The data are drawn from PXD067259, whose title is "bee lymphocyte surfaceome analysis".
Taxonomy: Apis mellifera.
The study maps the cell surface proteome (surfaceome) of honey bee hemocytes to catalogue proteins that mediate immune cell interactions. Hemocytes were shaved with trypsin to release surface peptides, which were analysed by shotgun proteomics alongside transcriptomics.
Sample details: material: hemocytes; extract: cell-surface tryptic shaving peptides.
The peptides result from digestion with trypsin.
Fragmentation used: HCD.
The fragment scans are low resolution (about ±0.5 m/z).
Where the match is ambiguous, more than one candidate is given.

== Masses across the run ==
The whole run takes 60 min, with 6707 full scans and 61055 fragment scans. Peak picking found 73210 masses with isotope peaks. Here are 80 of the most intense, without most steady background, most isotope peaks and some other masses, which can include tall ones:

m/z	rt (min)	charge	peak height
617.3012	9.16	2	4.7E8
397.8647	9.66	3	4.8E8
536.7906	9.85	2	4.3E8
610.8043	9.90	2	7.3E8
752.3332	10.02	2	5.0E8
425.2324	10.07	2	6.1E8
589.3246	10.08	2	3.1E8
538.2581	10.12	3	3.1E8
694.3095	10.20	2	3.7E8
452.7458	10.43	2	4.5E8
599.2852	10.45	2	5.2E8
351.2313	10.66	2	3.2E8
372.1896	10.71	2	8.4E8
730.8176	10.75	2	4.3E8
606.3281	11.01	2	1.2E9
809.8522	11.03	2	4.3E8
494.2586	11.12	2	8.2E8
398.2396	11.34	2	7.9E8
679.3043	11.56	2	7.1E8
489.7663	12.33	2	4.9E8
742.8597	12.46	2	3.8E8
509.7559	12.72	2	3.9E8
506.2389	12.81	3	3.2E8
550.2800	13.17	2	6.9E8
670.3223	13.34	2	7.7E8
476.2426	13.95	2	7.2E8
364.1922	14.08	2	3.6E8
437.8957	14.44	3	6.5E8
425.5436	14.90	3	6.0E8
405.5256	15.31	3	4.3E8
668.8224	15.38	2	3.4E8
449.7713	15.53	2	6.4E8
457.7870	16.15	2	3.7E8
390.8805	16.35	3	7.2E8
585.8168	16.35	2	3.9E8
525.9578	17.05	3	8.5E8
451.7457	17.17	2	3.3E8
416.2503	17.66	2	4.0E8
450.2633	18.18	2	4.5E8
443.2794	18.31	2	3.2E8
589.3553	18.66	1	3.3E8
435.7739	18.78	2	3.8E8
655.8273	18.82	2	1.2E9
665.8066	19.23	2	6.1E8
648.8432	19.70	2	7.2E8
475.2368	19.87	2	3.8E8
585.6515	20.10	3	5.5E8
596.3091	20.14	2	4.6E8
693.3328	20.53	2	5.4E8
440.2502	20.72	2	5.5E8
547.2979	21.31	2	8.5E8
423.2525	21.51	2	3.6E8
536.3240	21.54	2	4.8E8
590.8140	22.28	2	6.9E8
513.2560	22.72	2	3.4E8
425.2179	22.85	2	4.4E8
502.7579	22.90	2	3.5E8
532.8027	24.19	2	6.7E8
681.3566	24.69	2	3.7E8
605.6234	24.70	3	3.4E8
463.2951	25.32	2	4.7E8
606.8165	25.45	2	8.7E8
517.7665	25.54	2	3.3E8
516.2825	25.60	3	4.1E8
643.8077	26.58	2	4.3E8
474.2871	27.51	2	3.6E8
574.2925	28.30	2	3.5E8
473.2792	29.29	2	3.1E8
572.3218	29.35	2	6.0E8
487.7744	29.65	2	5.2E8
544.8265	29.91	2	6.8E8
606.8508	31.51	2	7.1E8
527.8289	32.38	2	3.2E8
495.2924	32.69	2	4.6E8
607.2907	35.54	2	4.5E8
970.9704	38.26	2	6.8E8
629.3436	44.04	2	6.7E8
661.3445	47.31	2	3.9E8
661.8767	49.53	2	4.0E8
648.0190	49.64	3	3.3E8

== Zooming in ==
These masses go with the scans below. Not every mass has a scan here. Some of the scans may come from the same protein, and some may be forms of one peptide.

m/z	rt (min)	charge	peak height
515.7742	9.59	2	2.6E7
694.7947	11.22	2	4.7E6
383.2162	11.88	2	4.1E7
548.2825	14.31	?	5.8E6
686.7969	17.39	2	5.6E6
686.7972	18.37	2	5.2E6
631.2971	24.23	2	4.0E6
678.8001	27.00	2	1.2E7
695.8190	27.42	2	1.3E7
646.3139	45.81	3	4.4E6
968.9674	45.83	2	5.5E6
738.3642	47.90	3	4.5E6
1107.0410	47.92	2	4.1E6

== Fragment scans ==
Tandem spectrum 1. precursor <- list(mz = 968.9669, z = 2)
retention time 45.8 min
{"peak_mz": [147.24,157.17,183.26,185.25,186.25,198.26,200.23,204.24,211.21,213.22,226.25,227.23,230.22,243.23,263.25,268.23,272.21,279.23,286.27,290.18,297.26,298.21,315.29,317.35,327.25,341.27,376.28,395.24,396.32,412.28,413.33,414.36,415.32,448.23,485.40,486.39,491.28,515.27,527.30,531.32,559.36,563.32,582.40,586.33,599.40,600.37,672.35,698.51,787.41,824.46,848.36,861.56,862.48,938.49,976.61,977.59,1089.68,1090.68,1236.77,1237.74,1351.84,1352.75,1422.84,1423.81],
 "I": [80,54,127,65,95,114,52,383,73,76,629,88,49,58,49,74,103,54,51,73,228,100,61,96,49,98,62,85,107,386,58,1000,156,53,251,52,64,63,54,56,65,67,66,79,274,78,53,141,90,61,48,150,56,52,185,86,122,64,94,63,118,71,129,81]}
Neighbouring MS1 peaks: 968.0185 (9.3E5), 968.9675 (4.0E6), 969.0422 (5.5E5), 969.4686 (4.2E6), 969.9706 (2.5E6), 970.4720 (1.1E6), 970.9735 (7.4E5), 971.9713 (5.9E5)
ID: SSDPQADFLDYVNAPIGK
Estimated confidence: 0.99
Protein: Probable hydroxyacid-oxoacid transhydrogenase, mitochondrial (LOC100577856, A0A7M7MPS4)
Fragment annotation: b(2)-H2O 157.17 | y(2)-H2O 186.25 | y(2) 204.24 | b(3)-H2O 272.21 | b(3) 290.18 | y(3) 317.35 | y(4)-H2O 396.32 | y(4) 414.36 | y(4) M+1 415.32 | y(5) 485.40 | y(5) M+1 486.39 | b(5) 515.27 | y(6)-NH3 582.40 | b(6) 586.33 | y(6) 599.40 | y(6) M+1 600.37 | y(7) 698.51 | y(15)²⁺ 824.46 | b(8) 848.36 | y(8) 861.56 | y(8) M+1 862.48 | y(9) 976.61 | y(9) M+1 977.59 | y(10) 1089.68 | y(10) M+1 1090.68 | y(11) 1236.77 | y(11) M+1 1237.74 | y(12) 1351.84 | y(12) M+1 1352.75 | y(13) 1422.84 | y(13) M+1 1423.81

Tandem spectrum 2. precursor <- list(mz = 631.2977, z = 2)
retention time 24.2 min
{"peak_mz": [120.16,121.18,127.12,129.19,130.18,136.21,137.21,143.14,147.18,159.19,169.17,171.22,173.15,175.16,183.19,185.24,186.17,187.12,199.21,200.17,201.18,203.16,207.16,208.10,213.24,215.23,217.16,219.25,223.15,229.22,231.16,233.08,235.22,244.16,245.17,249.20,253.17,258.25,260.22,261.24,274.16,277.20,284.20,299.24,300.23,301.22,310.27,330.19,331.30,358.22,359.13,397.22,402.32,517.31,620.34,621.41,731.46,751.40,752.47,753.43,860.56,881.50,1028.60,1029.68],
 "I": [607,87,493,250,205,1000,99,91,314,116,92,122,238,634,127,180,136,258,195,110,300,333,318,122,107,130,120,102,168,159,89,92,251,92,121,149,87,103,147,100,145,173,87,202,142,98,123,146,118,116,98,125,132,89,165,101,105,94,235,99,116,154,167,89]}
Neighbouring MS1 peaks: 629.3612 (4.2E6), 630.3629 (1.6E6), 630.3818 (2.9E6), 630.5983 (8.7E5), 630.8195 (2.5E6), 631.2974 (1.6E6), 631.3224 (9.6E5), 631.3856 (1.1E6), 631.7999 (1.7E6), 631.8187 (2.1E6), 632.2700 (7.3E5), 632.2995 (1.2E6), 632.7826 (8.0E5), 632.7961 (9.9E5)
ID: YAFEMASSTVR
Estimated confidence: 0.98
Protein: Probable hydroxyacid-oxoacid transhydrogenase, mitochondrial (LOC100577856, A0A7M7MPS4)
Fragment annotation: immonium F 120.16 | y(1) 175.16 | a(2) 207.16 | b(2)-H2O 217.16 | b(2) 235.22 | y(2) 274.16 | y(3)-NH3 358.22 | y(6) 620.34 | y(7) 751.40

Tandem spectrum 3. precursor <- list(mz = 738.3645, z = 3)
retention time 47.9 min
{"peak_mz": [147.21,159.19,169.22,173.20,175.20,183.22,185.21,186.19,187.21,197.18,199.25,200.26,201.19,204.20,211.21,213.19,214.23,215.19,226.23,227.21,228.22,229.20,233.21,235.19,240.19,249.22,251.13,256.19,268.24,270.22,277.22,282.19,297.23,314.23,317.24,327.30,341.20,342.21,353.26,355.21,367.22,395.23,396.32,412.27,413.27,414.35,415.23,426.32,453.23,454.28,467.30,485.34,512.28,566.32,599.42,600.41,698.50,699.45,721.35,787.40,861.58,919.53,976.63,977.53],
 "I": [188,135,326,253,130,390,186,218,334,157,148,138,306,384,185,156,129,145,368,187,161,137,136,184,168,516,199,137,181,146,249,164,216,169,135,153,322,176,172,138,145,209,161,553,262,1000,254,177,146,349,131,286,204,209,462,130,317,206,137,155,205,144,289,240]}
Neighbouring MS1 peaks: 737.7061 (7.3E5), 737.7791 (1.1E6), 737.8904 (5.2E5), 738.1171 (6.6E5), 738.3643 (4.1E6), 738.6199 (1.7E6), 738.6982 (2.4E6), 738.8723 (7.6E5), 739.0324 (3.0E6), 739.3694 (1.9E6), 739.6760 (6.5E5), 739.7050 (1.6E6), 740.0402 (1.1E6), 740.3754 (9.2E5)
Relative to scan 1, the neutral mass is about 276.15 Da heavier. Shared peaks include that scan's y(2), y(3), y(4), y(5), y(6), y(7), y(8) and y(9). Shifted by that mass: that scan's b(3) to 566.32 (b(5) here).
ID: LYSSDPQADFLDYVNAPIGK
Estimated confidence: 0.99
Protein: Probable hydroxyacid-oxoacid transhydrogenase, mitochondrial (LOC100577856, A0A7M7MPS4)
Fragment annotation: y(1) 147.21 | y(3)²⁺ 159.19 | y(2)-H2O 186.19 | y(2)-NH3 187.21 | y(2) 204.20 | b(4)²⁺ 226.23 | a(2) 249.22 | b(2) 277.22 | y(3) 317.24 | y(4) 414.35 | y(4) M+1 415.23 | y(5) 485.34 | b(5) 566.32 | y(6) 599.42 | y(6) M+1 600.41 | y(7) 698.50 | y(8) 861.58 | y(9) 976.63

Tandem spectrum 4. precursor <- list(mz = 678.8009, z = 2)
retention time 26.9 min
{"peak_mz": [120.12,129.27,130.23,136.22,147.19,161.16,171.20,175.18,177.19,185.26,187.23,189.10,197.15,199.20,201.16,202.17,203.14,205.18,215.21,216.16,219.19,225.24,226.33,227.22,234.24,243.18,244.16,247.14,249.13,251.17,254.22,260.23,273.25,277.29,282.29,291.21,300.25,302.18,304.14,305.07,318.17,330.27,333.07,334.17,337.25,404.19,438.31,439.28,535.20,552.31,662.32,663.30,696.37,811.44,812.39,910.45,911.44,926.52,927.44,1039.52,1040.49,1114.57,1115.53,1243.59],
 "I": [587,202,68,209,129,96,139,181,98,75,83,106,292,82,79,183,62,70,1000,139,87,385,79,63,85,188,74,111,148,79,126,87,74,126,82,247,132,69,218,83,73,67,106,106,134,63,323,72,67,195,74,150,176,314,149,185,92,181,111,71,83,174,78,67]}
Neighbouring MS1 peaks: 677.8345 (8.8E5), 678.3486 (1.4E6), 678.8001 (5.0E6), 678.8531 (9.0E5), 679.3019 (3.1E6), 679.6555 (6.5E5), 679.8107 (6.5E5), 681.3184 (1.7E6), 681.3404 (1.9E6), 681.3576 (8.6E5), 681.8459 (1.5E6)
ID: ELGMDMQNFGSK
Estimated confidence: 0.99
Protein: Probable hydroxyacid-oxoacid transhydrogenase, mitochondrial (LOC100577856, A0A7M7MPS4)
Fragment annotation: immonium F 120.12 | y(1) 147.19 | a(2) 215.21 | b(2)-H2O 225.24 | y(2) 234.24 | b(2) 243.18 | y(3)-H2O 273.25 | b(3)-H2O 282.29 | y(3) 291.21 | b(3) 300.25 | y(4) 438.31 | y(4) M+1 439.28 | y(5) 552.31 | y(6)-H2O 662.32 | y(7) 811.44 | y(7) M+1 812.39 | y(8) 926.52 | y(8) M+1 927.44 | y(9)-H2O 1039.52 | y(9)-NH3 1040.49 | y(10) 1114.57 | y(10) M+1 1115.53

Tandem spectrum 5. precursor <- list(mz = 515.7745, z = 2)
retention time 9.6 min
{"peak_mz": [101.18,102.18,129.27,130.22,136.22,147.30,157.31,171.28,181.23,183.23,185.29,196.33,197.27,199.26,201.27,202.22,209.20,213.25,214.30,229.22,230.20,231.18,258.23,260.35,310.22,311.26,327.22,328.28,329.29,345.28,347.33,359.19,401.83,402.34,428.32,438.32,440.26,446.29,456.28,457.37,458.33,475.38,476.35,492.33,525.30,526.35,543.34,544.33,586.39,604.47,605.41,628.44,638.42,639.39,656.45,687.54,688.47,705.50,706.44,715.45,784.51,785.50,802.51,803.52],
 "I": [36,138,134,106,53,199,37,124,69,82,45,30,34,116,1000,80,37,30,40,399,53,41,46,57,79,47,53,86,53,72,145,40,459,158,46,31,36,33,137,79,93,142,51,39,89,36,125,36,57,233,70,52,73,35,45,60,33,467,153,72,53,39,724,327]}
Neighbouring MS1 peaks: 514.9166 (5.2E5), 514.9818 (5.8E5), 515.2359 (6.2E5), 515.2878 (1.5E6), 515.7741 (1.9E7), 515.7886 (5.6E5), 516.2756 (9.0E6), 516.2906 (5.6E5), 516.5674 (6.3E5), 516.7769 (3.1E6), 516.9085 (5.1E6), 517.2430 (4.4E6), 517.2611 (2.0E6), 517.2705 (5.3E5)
ID: VEPTEQSLK
Estimated confidence: 0.99
Protein: Probable hydroxyacid-oxoacid transhydrogenase, mitochondrial (LOC100577856, A0A7M7MPS4)
Fragment annotation: y(1)-H2O 129.27 | y(1) 147.30 | a(2) 201.27 | b(2) 229.22 | y(2) 260.35 | y(3) 347.33 | y(7)²⁺ 401.83 | y(4)-NH3 458.33 | y(4) 475.38 | y(4) M+1 476.35 | y(5)-H2O 586.39 | y(5) 604.47 | y(5) M+1 605.41 | a(6) 656.45 | y(6)-H2O 687.54 | y(6) 705.50 | y(6) M+1 706.44 | y(7)-H2O 784.51 | y(7) 802.51 | y(7) M+1 803.52

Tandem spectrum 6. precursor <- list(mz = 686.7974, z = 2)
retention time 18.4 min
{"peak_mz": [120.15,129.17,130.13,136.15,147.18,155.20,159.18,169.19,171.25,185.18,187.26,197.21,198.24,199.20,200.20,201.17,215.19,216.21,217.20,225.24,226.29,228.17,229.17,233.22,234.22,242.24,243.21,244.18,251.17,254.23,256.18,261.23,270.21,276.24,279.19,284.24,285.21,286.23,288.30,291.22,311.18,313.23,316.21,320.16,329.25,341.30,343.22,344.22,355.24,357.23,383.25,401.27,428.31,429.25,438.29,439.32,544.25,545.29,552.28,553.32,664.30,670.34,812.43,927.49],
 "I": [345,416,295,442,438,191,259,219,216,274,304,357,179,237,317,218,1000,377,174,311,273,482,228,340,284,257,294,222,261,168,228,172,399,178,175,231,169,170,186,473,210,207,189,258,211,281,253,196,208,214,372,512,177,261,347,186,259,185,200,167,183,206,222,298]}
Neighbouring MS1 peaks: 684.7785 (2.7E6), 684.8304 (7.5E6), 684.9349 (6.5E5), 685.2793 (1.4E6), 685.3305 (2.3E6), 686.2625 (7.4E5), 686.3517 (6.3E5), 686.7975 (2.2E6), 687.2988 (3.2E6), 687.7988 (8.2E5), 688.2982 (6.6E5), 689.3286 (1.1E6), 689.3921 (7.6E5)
Relative to scan 4, this peptide measures about 15.99 Da heavier. The peaks in common include that scan's b(2), y(1), y(2), y(3), y(4) and y(5).
ID: ELGM[Oxidation]DMQNFGSK
Estimated confidence: 0.95
Protein: Probable hydroxyacid-oxoacid transhydrogenase, mitochondrial (LOC100577856, A0A7M7MPS4)
Fragment annotation: immonium F 120.15 | y(1)-H2O 129.17 | y(1) 147.18 | a(2) 215.19 | b(2)-H2O 225.24 | y(2) 234.22 | b(2) 243.21 | y(3) 291.22 | b(4)-H2O 429.25 | y(4) 438.29 | b(5)-H2O 544.25 | y(5) 552.28

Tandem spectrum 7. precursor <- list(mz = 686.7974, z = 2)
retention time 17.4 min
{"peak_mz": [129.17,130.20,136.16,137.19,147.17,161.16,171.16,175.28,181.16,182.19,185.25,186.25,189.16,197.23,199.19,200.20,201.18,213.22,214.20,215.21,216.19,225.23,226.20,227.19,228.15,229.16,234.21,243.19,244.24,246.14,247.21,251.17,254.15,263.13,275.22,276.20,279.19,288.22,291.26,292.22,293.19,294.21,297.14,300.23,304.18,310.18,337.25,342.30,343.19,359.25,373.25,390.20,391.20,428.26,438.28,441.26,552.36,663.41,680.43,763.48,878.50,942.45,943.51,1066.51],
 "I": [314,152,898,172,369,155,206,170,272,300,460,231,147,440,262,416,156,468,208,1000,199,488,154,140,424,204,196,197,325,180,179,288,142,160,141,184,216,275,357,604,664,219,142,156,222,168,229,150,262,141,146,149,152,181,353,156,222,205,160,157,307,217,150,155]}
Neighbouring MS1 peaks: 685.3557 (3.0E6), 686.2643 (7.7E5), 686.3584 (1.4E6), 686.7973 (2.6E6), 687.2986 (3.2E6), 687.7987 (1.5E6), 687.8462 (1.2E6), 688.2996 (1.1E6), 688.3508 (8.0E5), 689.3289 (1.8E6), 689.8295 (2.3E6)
The same precursor as scan 6. A modification may sit on another residue here, which would move the fragments between the two sites. Recurring here: that scan's b(2), y(1), y(2), y(3), y(4) and y(5).
ID: ELGMDM[Oxidation]QNFGSK
Estimated confidence: 0.90
Alternative assignments: ELGM[Oxidation]DMQNFGSK, 0.10
Protein: Probable hydroxyacid-oxoacid transhydrogenase, mitochondrial (LOC100577856, A0A7M7MPS4)
Fragment annotation for the first candidate: y(1)-H2O 129.17 | y(1) 147.17 | a(2) 215.21 | b(2)-H2O 225.23 | y(2) 234.21 | b(2) 243.19 | y(3) 291.26 | b(3) 300.23 | y(4) 438.28 | y(5) 552.36 | y(6)-NH3 663.41 | y(6) 680.43 | y(8) 942.45 | y(8) M+1 943.51

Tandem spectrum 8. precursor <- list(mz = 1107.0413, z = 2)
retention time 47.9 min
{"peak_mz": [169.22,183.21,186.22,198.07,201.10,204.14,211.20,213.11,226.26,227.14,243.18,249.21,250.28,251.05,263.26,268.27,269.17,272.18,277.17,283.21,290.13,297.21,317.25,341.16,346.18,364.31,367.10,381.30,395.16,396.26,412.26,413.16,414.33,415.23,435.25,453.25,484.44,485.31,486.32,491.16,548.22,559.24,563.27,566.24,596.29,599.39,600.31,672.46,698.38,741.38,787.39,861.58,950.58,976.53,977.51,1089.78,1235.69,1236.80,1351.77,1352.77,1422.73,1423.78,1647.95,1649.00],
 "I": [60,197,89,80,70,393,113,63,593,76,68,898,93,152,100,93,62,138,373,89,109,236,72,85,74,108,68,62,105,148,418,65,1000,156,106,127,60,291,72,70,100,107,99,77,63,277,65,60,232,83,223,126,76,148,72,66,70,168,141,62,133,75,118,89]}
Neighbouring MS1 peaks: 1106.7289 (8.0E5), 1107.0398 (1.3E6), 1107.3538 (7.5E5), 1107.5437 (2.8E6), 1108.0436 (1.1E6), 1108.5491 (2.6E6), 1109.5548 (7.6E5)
The same neutral mass as scan 3, at another charge and at about the same time. Recurring here: scan 3's y(2), y(3), y(4), y(5), y(6), y(7), y(8) and y(9).
ID: LYSSDPQADFLDYVNAPIGK
Estimated confidence: 0.99
Protein: Probable hydroxyacid-oxoacid transhydrogenase, mitochondrial (LOC100577856, A0A7M7MPS4)
Fragment annotation: y(2)-H2O 186.22 | y(2) 204.14 | a(2) 249.21 | b(2) 277.17 | y(3) 317.25 | b(3)-H2O 346.18 | b(3) 364.31 | y(4)-H2O 396.26 | y(4) 414.33 | y(4) M+1 415.23 | y(5) 485.31 | y(5) M+1 486.32 | b(5)-H2O 548.22 | b(5) 566.24 | y(6) 599.39 | y(6) M+1 600.31 | y(7) 698.38 | y(8) 861.58 | y(9) 976.53 | y(10) 1089.78 | y(11) 1236.80 | y(12) 1351.77 | y(13) 1422.73 | y(13) M+1 1423.78 | y(15) 1647.95 | y(15) M+1 1649.00

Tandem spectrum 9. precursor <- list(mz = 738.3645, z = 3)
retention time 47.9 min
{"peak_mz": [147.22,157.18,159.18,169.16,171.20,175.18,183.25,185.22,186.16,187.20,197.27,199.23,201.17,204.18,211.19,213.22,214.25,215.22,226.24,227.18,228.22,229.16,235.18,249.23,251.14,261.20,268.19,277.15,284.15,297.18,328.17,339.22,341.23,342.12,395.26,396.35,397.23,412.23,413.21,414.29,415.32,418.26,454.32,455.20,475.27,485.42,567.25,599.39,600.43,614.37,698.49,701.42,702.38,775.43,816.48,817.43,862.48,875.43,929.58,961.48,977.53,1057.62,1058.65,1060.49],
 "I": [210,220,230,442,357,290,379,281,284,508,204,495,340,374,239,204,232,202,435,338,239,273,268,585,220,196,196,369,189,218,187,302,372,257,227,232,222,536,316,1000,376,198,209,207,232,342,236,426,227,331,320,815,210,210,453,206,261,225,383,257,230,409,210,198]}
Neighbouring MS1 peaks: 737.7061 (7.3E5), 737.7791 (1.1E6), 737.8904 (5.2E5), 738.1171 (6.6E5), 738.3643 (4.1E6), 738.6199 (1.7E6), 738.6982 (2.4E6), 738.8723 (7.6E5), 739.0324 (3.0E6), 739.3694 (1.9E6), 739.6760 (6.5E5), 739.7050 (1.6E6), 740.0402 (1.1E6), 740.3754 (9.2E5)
The same precursor as scan 3 and at about the same time. The peaks in common include that scan's b(2), y(1), y(2), y(3)²⁺, y(4), y(5), y(6) and y(7).
ID: LYSSDPQADFLDYVNAPIGK
Estimated confidence: 0.99
Protein: Probable hydroxyacid-oxoacid transhydrogenase, mitochondrial (LOC100577856, A0A7M7MPS4)
Fragment annotation: y(1) 147.22 | y(3)²⁺ 159.18 | y(2)-H2O 186.16 | y(2) 204.18 | a(2) 249.23 | b(2) 277.15 | y(4)-H2O or b(7)²⁺ 396.35 | y(4) 414.29 | y(4) M+1 415.32 | y(5) 485.42 | y(6) 599.39 | y(7) 698.49 | b(8) 862.48 | b(9) 977.53

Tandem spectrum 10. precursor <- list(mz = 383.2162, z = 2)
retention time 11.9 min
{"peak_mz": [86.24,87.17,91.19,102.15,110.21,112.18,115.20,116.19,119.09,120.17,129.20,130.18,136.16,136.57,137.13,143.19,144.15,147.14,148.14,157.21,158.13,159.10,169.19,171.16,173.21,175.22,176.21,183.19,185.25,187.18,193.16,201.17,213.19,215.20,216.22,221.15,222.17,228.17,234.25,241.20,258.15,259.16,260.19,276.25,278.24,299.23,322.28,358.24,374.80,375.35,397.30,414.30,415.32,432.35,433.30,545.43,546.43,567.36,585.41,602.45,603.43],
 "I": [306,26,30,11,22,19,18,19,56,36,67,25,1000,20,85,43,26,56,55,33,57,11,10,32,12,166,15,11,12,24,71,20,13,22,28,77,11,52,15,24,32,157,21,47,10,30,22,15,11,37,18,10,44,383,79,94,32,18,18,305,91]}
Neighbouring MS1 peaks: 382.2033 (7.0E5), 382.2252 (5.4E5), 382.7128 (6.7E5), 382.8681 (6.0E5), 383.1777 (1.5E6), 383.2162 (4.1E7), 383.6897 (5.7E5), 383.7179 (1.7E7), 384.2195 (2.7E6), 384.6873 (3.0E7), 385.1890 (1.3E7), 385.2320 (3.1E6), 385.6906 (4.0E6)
ID: YGIGVTR
Estimated confidence: 0.99
Protein: Probable hydroxyacid-oxoacid transhydrogenase, mitochondrial (LOC100577856, A0A7M7MPS4)
Fragment annotation: immonium L/I 86.24 | y(1)-H2O 157.21 | y(1)-NH3 158.13 | y(1) 175.22 | a(2) 193.16 | b(2) 221.15 | y(2)-NH3 259.16 | y(2) 276.25 | y(3) 375.35 | y(4)-NH3 415.32 | y(4) 432.35 | y(4) M+1 433.30 | y(5) 545.43 | y(5) M+1 546.43 | y(6) 602.45 | y(6) M+1 603.43

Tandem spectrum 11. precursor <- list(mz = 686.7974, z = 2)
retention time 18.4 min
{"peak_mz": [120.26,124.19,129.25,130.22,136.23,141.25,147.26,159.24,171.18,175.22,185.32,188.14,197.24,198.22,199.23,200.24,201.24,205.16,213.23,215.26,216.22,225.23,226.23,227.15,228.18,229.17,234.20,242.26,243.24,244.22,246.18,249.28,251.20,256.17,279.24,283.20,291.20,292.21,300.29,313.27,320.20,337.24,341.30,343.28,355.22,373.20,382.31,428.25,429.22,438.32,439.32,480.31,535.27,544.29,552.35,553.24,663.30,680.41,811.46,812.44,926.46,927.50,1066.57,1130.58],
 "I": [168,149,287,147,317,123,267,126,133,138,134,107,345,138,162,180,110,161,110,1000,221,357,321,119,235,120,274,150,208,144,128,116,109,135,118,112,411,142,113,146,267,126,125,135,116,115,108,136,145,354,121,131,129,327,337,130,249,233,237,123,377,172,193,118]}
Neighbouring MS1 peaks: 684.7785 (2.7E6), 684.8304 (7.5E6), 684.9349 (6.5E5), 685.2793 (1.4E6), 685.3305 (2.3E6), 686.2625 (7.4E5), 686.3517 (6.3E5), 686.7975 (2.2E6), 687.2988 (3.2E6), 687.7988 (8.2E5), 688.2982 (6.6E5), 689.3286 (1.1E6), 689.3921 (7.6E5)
Same precursor as scan 6 and at about the same time. Recurring here: that scan's b(2), y(1), y(2), y(3), y(4) and y(5).
ID: ELGM[Oxidation]DMQNFGSK
Estimated confidence: 0.99
Protein: Probable hydroxyacid-oxoacid transhydrogenase, mitochondrial (LOC100577856, A0A7M7MPS4)
Fragment annotation: immonium F 120.26 | y(1)-H2O 129.25 | y(1) 147.26 | a(2) 215.26 | b(2)-H2O 225.23 | y(2) 234.20 | b(2) 243.24 | y(3) 291.20 | b(3) 300.29 | b(4)-H2O 429.22 | y(4) 438.32 | y(4) M+1 439.32 | b(5)-H2O 544.29 | y(5) 552.35 | y(5) M+1 553.24 | y(6) 680.41 | y(7) 811.46 | y(7) M+1 812.44 | y(8) 926.46 | y(8) M+1 927.50 | y(10) 1130.58

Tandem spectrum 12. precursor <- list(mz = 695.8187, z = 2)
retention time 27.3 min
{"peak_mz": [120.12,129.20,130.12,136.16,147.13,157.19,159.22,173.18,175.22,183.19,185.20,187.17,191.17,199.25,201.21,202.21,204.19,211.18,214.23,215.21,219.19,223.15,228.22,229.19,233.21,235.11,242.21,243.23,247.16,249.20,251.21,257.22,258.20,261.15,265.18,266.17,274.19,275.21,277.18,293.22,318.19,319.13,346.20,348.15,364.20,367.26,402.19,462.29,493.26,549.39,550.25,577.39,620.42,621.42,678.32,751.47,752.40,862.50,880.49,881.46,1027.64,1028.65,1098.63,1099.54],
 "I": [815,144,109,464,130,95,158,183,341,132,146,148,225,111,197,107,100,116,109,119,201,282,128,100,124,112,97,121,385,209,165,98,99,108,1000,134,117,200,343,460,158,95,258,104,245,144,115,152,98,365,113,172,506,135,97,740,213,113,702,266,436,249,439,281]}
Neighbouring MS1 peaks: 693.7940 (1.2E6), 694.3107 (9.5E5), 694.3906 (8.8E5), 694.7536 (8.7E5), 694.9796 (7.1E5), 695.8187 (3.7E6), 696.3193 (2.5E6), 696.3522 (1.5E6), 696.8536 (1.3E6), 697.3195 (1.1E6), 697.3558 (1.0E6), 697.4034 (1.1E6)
Against scan 2, this peptide measures about 129.04 Da heavier. The peaks in common include that scan's y(1), y(2), y(6) and y(7). Moved by the same mass: scan 2's b(2) to 364.20 (b(3) here).
ID: EYAFEMASSTVR
Estimated confidence: 0.99
Protein: Probable hydroxyacid-oxoacid transhydrogenase, mitochondrial (LOC100577856, A0A7M7MPS4)
Fragment annotation: immonium F 120.12 | immonium Y 136.16 | y(1)-H2O 157.19 | y(1) 175.22 | y(2)-NH3 257.22 | a(2) 265.18 | y(2) 274.19 | b(2)-H2O 275.21 | b(2) 293.22 | b(3)-H2O 346.20 | b(3) 364.20 | y(4) 462.29 | b(4)-H2O 493.26 | y(5) 549.39 | y(5) M+1 550.25 | y(6) 620.42 | y(6) M+1 621.42 | y(7) 751.47 | y(7) M+1 752.40 | y(8)-H2O 862.50 | y(8) 880.49 | y(8) M+1 881.46 | y(9) 1027.64 | y(9) M+1 1028.65 | y(10) 1098.63

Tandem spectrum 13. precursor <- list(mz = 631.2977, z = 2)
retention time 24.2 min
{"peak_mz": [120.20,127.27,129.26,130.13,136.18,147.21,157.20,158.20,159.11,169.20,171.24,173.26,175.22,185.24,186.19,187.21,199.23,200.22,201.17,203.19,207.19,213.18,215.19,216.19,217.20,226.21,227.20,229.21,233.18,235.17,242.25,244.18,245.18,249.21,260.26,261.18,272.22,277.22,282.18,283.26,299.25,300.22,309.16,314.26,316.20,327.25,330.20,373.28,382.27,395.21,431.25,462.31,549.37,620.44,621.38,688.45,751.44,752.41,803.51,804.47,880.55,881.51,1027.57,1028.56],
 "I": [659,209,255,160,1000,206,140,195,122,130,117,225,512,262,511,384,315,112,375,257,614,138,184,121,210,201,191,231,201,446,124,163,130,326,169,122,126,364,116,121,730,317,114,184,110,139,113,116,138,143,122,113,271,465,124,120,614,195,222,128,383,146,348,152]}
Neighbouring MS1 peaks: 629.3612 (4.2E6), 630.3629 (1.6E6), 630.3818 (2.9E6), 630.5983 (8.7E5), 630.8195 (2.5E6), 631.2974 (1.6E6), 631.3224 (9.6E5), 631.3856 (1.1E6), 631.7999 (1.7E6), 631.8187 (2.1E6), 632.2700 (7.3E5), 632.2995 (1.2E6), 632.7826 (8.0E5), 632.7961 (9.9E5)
The same precursor as scan 2 and at about the same time. Recurring here: that scan's b(2), y(1), y(6) and y(7).
ID: YAFEMASSTVR
Estimated confidence: 0.99
Protein: Probable hydroxyacid-oxoacid transhydrogenase, mitochondrial (LOC100577856, A0A7M7MPS4)
Fragment annotation: immonium F 120.20 | y(1)-H2O 157.20 | y(1)-NH3 158.20 | y(1) 175.22 | a(2) 207.19 | b(2)-H2O 217.20 | b(2) 235.17 | b(3) 382.27 | y(4) 462.31 | y(5) 549.37 | y(6) 620.44 | y(6) M+1 621.38 | y(7) 751.44 | y(7) M+1 752.41 | y(8) 880.55 | y(8) M+1 881.51 | y(9) 1027.57 | y(9) M+1 1028.56

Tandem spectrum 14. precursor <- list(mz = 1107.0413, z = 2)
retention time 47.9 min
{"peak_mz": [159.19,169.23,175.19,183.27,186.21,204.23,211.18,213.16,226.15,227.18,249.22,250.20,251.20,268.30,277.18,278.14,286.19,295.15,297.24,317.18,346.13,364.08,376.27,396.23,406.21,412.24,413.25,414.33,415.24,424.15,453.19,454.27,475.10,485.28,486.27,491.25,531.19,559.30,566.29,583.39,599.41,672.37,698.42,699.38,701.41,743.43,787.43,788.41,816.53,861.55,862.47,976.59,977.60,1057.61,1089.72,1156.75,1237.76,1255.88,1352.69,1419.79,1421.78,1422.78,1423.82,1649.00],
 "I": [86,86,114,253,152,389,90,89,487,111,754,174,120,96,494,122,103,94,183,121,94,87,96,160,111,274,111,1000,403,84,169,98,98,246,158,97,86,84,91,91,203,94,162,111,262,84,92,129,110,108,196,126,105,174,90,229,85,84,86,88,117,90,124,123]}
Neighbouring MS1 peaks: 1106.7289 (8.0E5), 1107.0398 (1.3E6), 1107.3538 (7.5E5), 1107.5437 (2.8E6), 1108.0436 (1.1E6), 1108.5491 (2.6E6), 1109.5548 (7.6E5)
Same precursor as scan 8 and at about the same time. The peaks in common include scan 8's y(4), y(5), y(6), y(7), y(8), y(9), y(10) and y(13).
ID: LYSSDPQADFLDYVNAPIGK
Estimated confidence: 0.99
Protein: Probable hydroxyacid-oxoacid transhydrogenase, mitochondrial (LOC100577856, A0A7M7MPS4)
Fragment annotation: y(2)-H2O 186.21 | y(2) 204.23 | a(2) 249.22 | b(2) 277.18 | y(3) 317.18 | b(3)-H2O 346.13 | y(4)-H2O 396.23 | y(4) 414.33 | y(5) 485.28 | b(5) 566.29 | y(6) 599.41 | y(7) 698.42 | y(8) 861.55 | b(8) 862.47 | y(9) 976.59 | y(10) 1089.72 | b(11) 1237.76 | b(12) 1352.69 | y(13) 1422.78

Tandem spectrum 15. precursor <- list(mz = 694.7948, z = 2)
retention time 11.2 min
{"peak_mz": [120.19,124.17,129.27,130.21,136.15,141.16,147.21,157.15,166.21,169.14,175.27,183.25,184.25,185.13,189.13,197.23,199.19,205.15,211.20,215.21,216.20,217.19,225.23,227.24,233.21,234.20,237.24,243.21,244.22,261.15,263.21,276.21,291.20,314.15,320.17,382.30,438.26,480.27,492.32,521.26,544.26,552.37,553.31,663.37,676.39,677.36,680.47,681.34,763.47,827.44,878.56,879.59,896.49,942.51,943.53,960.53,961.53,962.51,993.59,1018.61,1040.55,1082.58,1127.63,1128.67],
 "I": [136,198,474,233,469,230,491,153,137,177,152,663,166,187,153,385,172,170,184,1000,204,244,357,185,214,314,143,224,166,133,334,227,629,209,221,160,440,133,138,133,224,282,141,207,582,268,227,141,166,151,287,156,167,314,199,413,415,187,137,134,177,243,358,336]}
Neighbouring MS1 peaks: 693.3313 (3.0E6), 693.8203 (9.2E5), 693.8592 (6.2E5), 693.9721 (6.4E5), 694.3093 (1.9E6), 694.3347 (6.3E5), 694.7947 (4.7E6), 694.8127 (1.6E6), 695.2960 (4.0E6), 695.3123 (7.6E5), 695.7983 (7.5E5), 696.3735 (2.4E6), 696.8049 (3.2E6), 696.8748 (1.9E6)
Relative to scan 6, the neutral mass is about 15.99 Da heavier. Shared peaks include that scan's b(2), y(1), y(2), y(3), y(4) and y(5).
ID: ELGM[Oxidation]DM[Oxidation]QNFGSK
Estimated confidence: 0.99
Protein: Probable hydroxyacid-oxoacid transhydrogenase, mitochondrial (LOC100577856, A0A7M7MPS4)
Fragment annotation: immonium F 120.19 | y(1) 147.21 | a(2) 215.21 | y(2)-NH3 217.19 | b(2)-H2O 225.23 | y(2) 234.20 | b(2) 243.21 | y(3) 291.20 | y(4) 438.26 | b(5)-H2O 544.26 | y(5) 552.37 | y(6)-NH3 663.37 | y(6) 680.47 | y(7) 827.44 | y(8) 942.51 | y(8) M+1 943.53

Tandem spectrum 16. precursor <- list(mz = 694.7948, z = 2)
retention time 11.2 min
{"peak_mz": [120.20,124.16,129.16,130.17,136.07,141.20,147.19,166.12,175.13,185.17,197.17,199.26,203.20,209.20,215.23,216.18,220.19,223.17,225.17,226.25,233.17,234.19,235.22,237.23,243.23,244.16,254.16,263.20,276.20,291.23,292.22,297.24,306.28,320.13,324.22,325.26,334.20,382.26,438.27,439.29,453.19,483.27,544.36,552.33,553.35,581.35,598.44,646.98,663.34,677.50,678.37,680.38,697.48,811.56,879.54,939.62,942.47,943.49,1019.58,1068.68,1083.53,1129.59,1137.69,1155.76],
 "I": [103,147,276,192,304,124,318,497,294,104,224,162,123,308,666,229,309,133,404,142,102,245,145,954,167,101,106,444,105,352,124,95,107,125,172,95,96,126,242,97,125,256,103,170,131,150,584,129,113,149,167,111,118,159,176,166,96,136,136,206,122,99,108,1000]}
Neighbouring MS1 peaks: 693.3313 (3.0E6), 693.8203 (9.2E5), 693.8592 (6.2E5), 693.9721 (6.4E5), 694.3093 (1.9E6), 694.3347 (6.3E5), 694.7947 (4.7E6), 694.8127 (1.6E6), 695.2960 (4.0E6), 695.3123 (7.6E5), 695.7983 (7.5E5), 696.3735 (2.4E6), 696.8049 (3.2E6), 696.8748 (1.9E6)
Same precursor as scan 15 and at about the same time. Shared peaks include that scan's b(2), y(1), y(2), y(3), y(4), y(5), y(6) and y(8).
ID: ELGM[Oxidation]DM[Oxidation]QNFGSK
Estimated confidence: 0.99
Protein: Probable hydroxyacid-oxoacid transhydrogenase, mitochondrial (LOC100577856, A0A7M7MPS4)
Fragment annotation: immonium F 120.20 | y(1)-H2O 129.16 | y(1) 147.19 | a(2) 215.23 | b(2)-H2O 225.17 | y(2) 234.19 | b(2) 243.23 | y(3) 291.23 | y(4) 438.27 | y(4) M+1 439.29 | y(5) 552.33 | y(6)-NH3 663.34 | y(6) 680.38 | y(8) 942.47

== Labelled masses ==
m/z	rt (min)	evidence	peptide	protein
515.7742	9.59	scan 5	VEPTEQSLK	Probable hydroxyacid-oxoacid transhydrogenase, mitochondrial (A0A7M7MPS4)
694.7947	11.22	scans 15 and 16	ELGM[Oxidation]DM[Oxidation]QNFGSK	Probable hydroxyacid-oxoacid transhydrogenase, mitochondrial (A0A7M7MPS4)
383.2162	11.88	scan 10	YGIGVTR	Probable hydroxyacid-oxoacid transhydrogenase, mitochondrial (A0A7M7MPS4)
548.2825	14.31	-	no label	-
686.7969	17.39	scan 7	ELGMDM[Oxidation]QNFGSK (site uncertain)	Probable hydroxyacid-oxoacid transhydrogenase, mitochondrial (A0A7M7MPS4)
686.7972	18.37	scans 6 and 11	ELGM[Oxidation]DMQNFGSK	Probable hydroxyacid-oxoacid transhydrogenase, mitochondrial (A0A7M7MPS4)
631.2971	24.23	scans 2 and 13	YAFEMASSTVR	Probable hydroxyacid-oxoacid transhydrogenase, mitochondrial (A0A7M7MPS4)
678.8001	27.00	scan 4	ELGMDMQNFGSK	Probable hydroxyacid-oxoacid transhydrogenase, mitochondrial (A0A7M7MPS4)
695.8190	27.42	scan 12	EYAFEMASSTVR	Probable hydroxyacid-oxoacid transhydrogenase, mitochondrial (A0A7M7MPS4)
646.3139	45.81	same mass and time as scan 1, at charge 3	SSDPQADFLDYVNAPIGK	Probable hydroxyacid-oxoacid transhydrogenase, mitochondrial (A0A7M7MPS4)
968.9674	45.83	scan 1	SSDPQADFLDYVNAPIGK	Probable hydroxyacid-oxoacid transhydrogenase, mitochondrial (A0A7M7MPS4)
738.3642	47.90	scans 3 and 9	LYSSDPQADFLDYVNAPIGK	Probable hydroxyacid-oxoacid transhydrogenase, mitochondrial (A0A7M7MPS4)
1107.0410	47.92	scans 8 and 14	LYSSDPQADFLDYVNAPIGK	Probable hydroxyacid-oxoacid transhydrogenase, mitochondrial (A0A7M7MPS4)

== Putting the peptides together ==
- Scans 1, 2, 3, 4, 5, 6, 7, 8, 9, 10, 11, 12, 13, 14, 15 and 16: 7 peptides of Probable hydroxyacid-oxoacid transhydrogenase, mitochondrial (LOC100577856, A0A7M7MPS4). These scans cover residues 49-79, 117-125 and 156-175 of its 471 residues.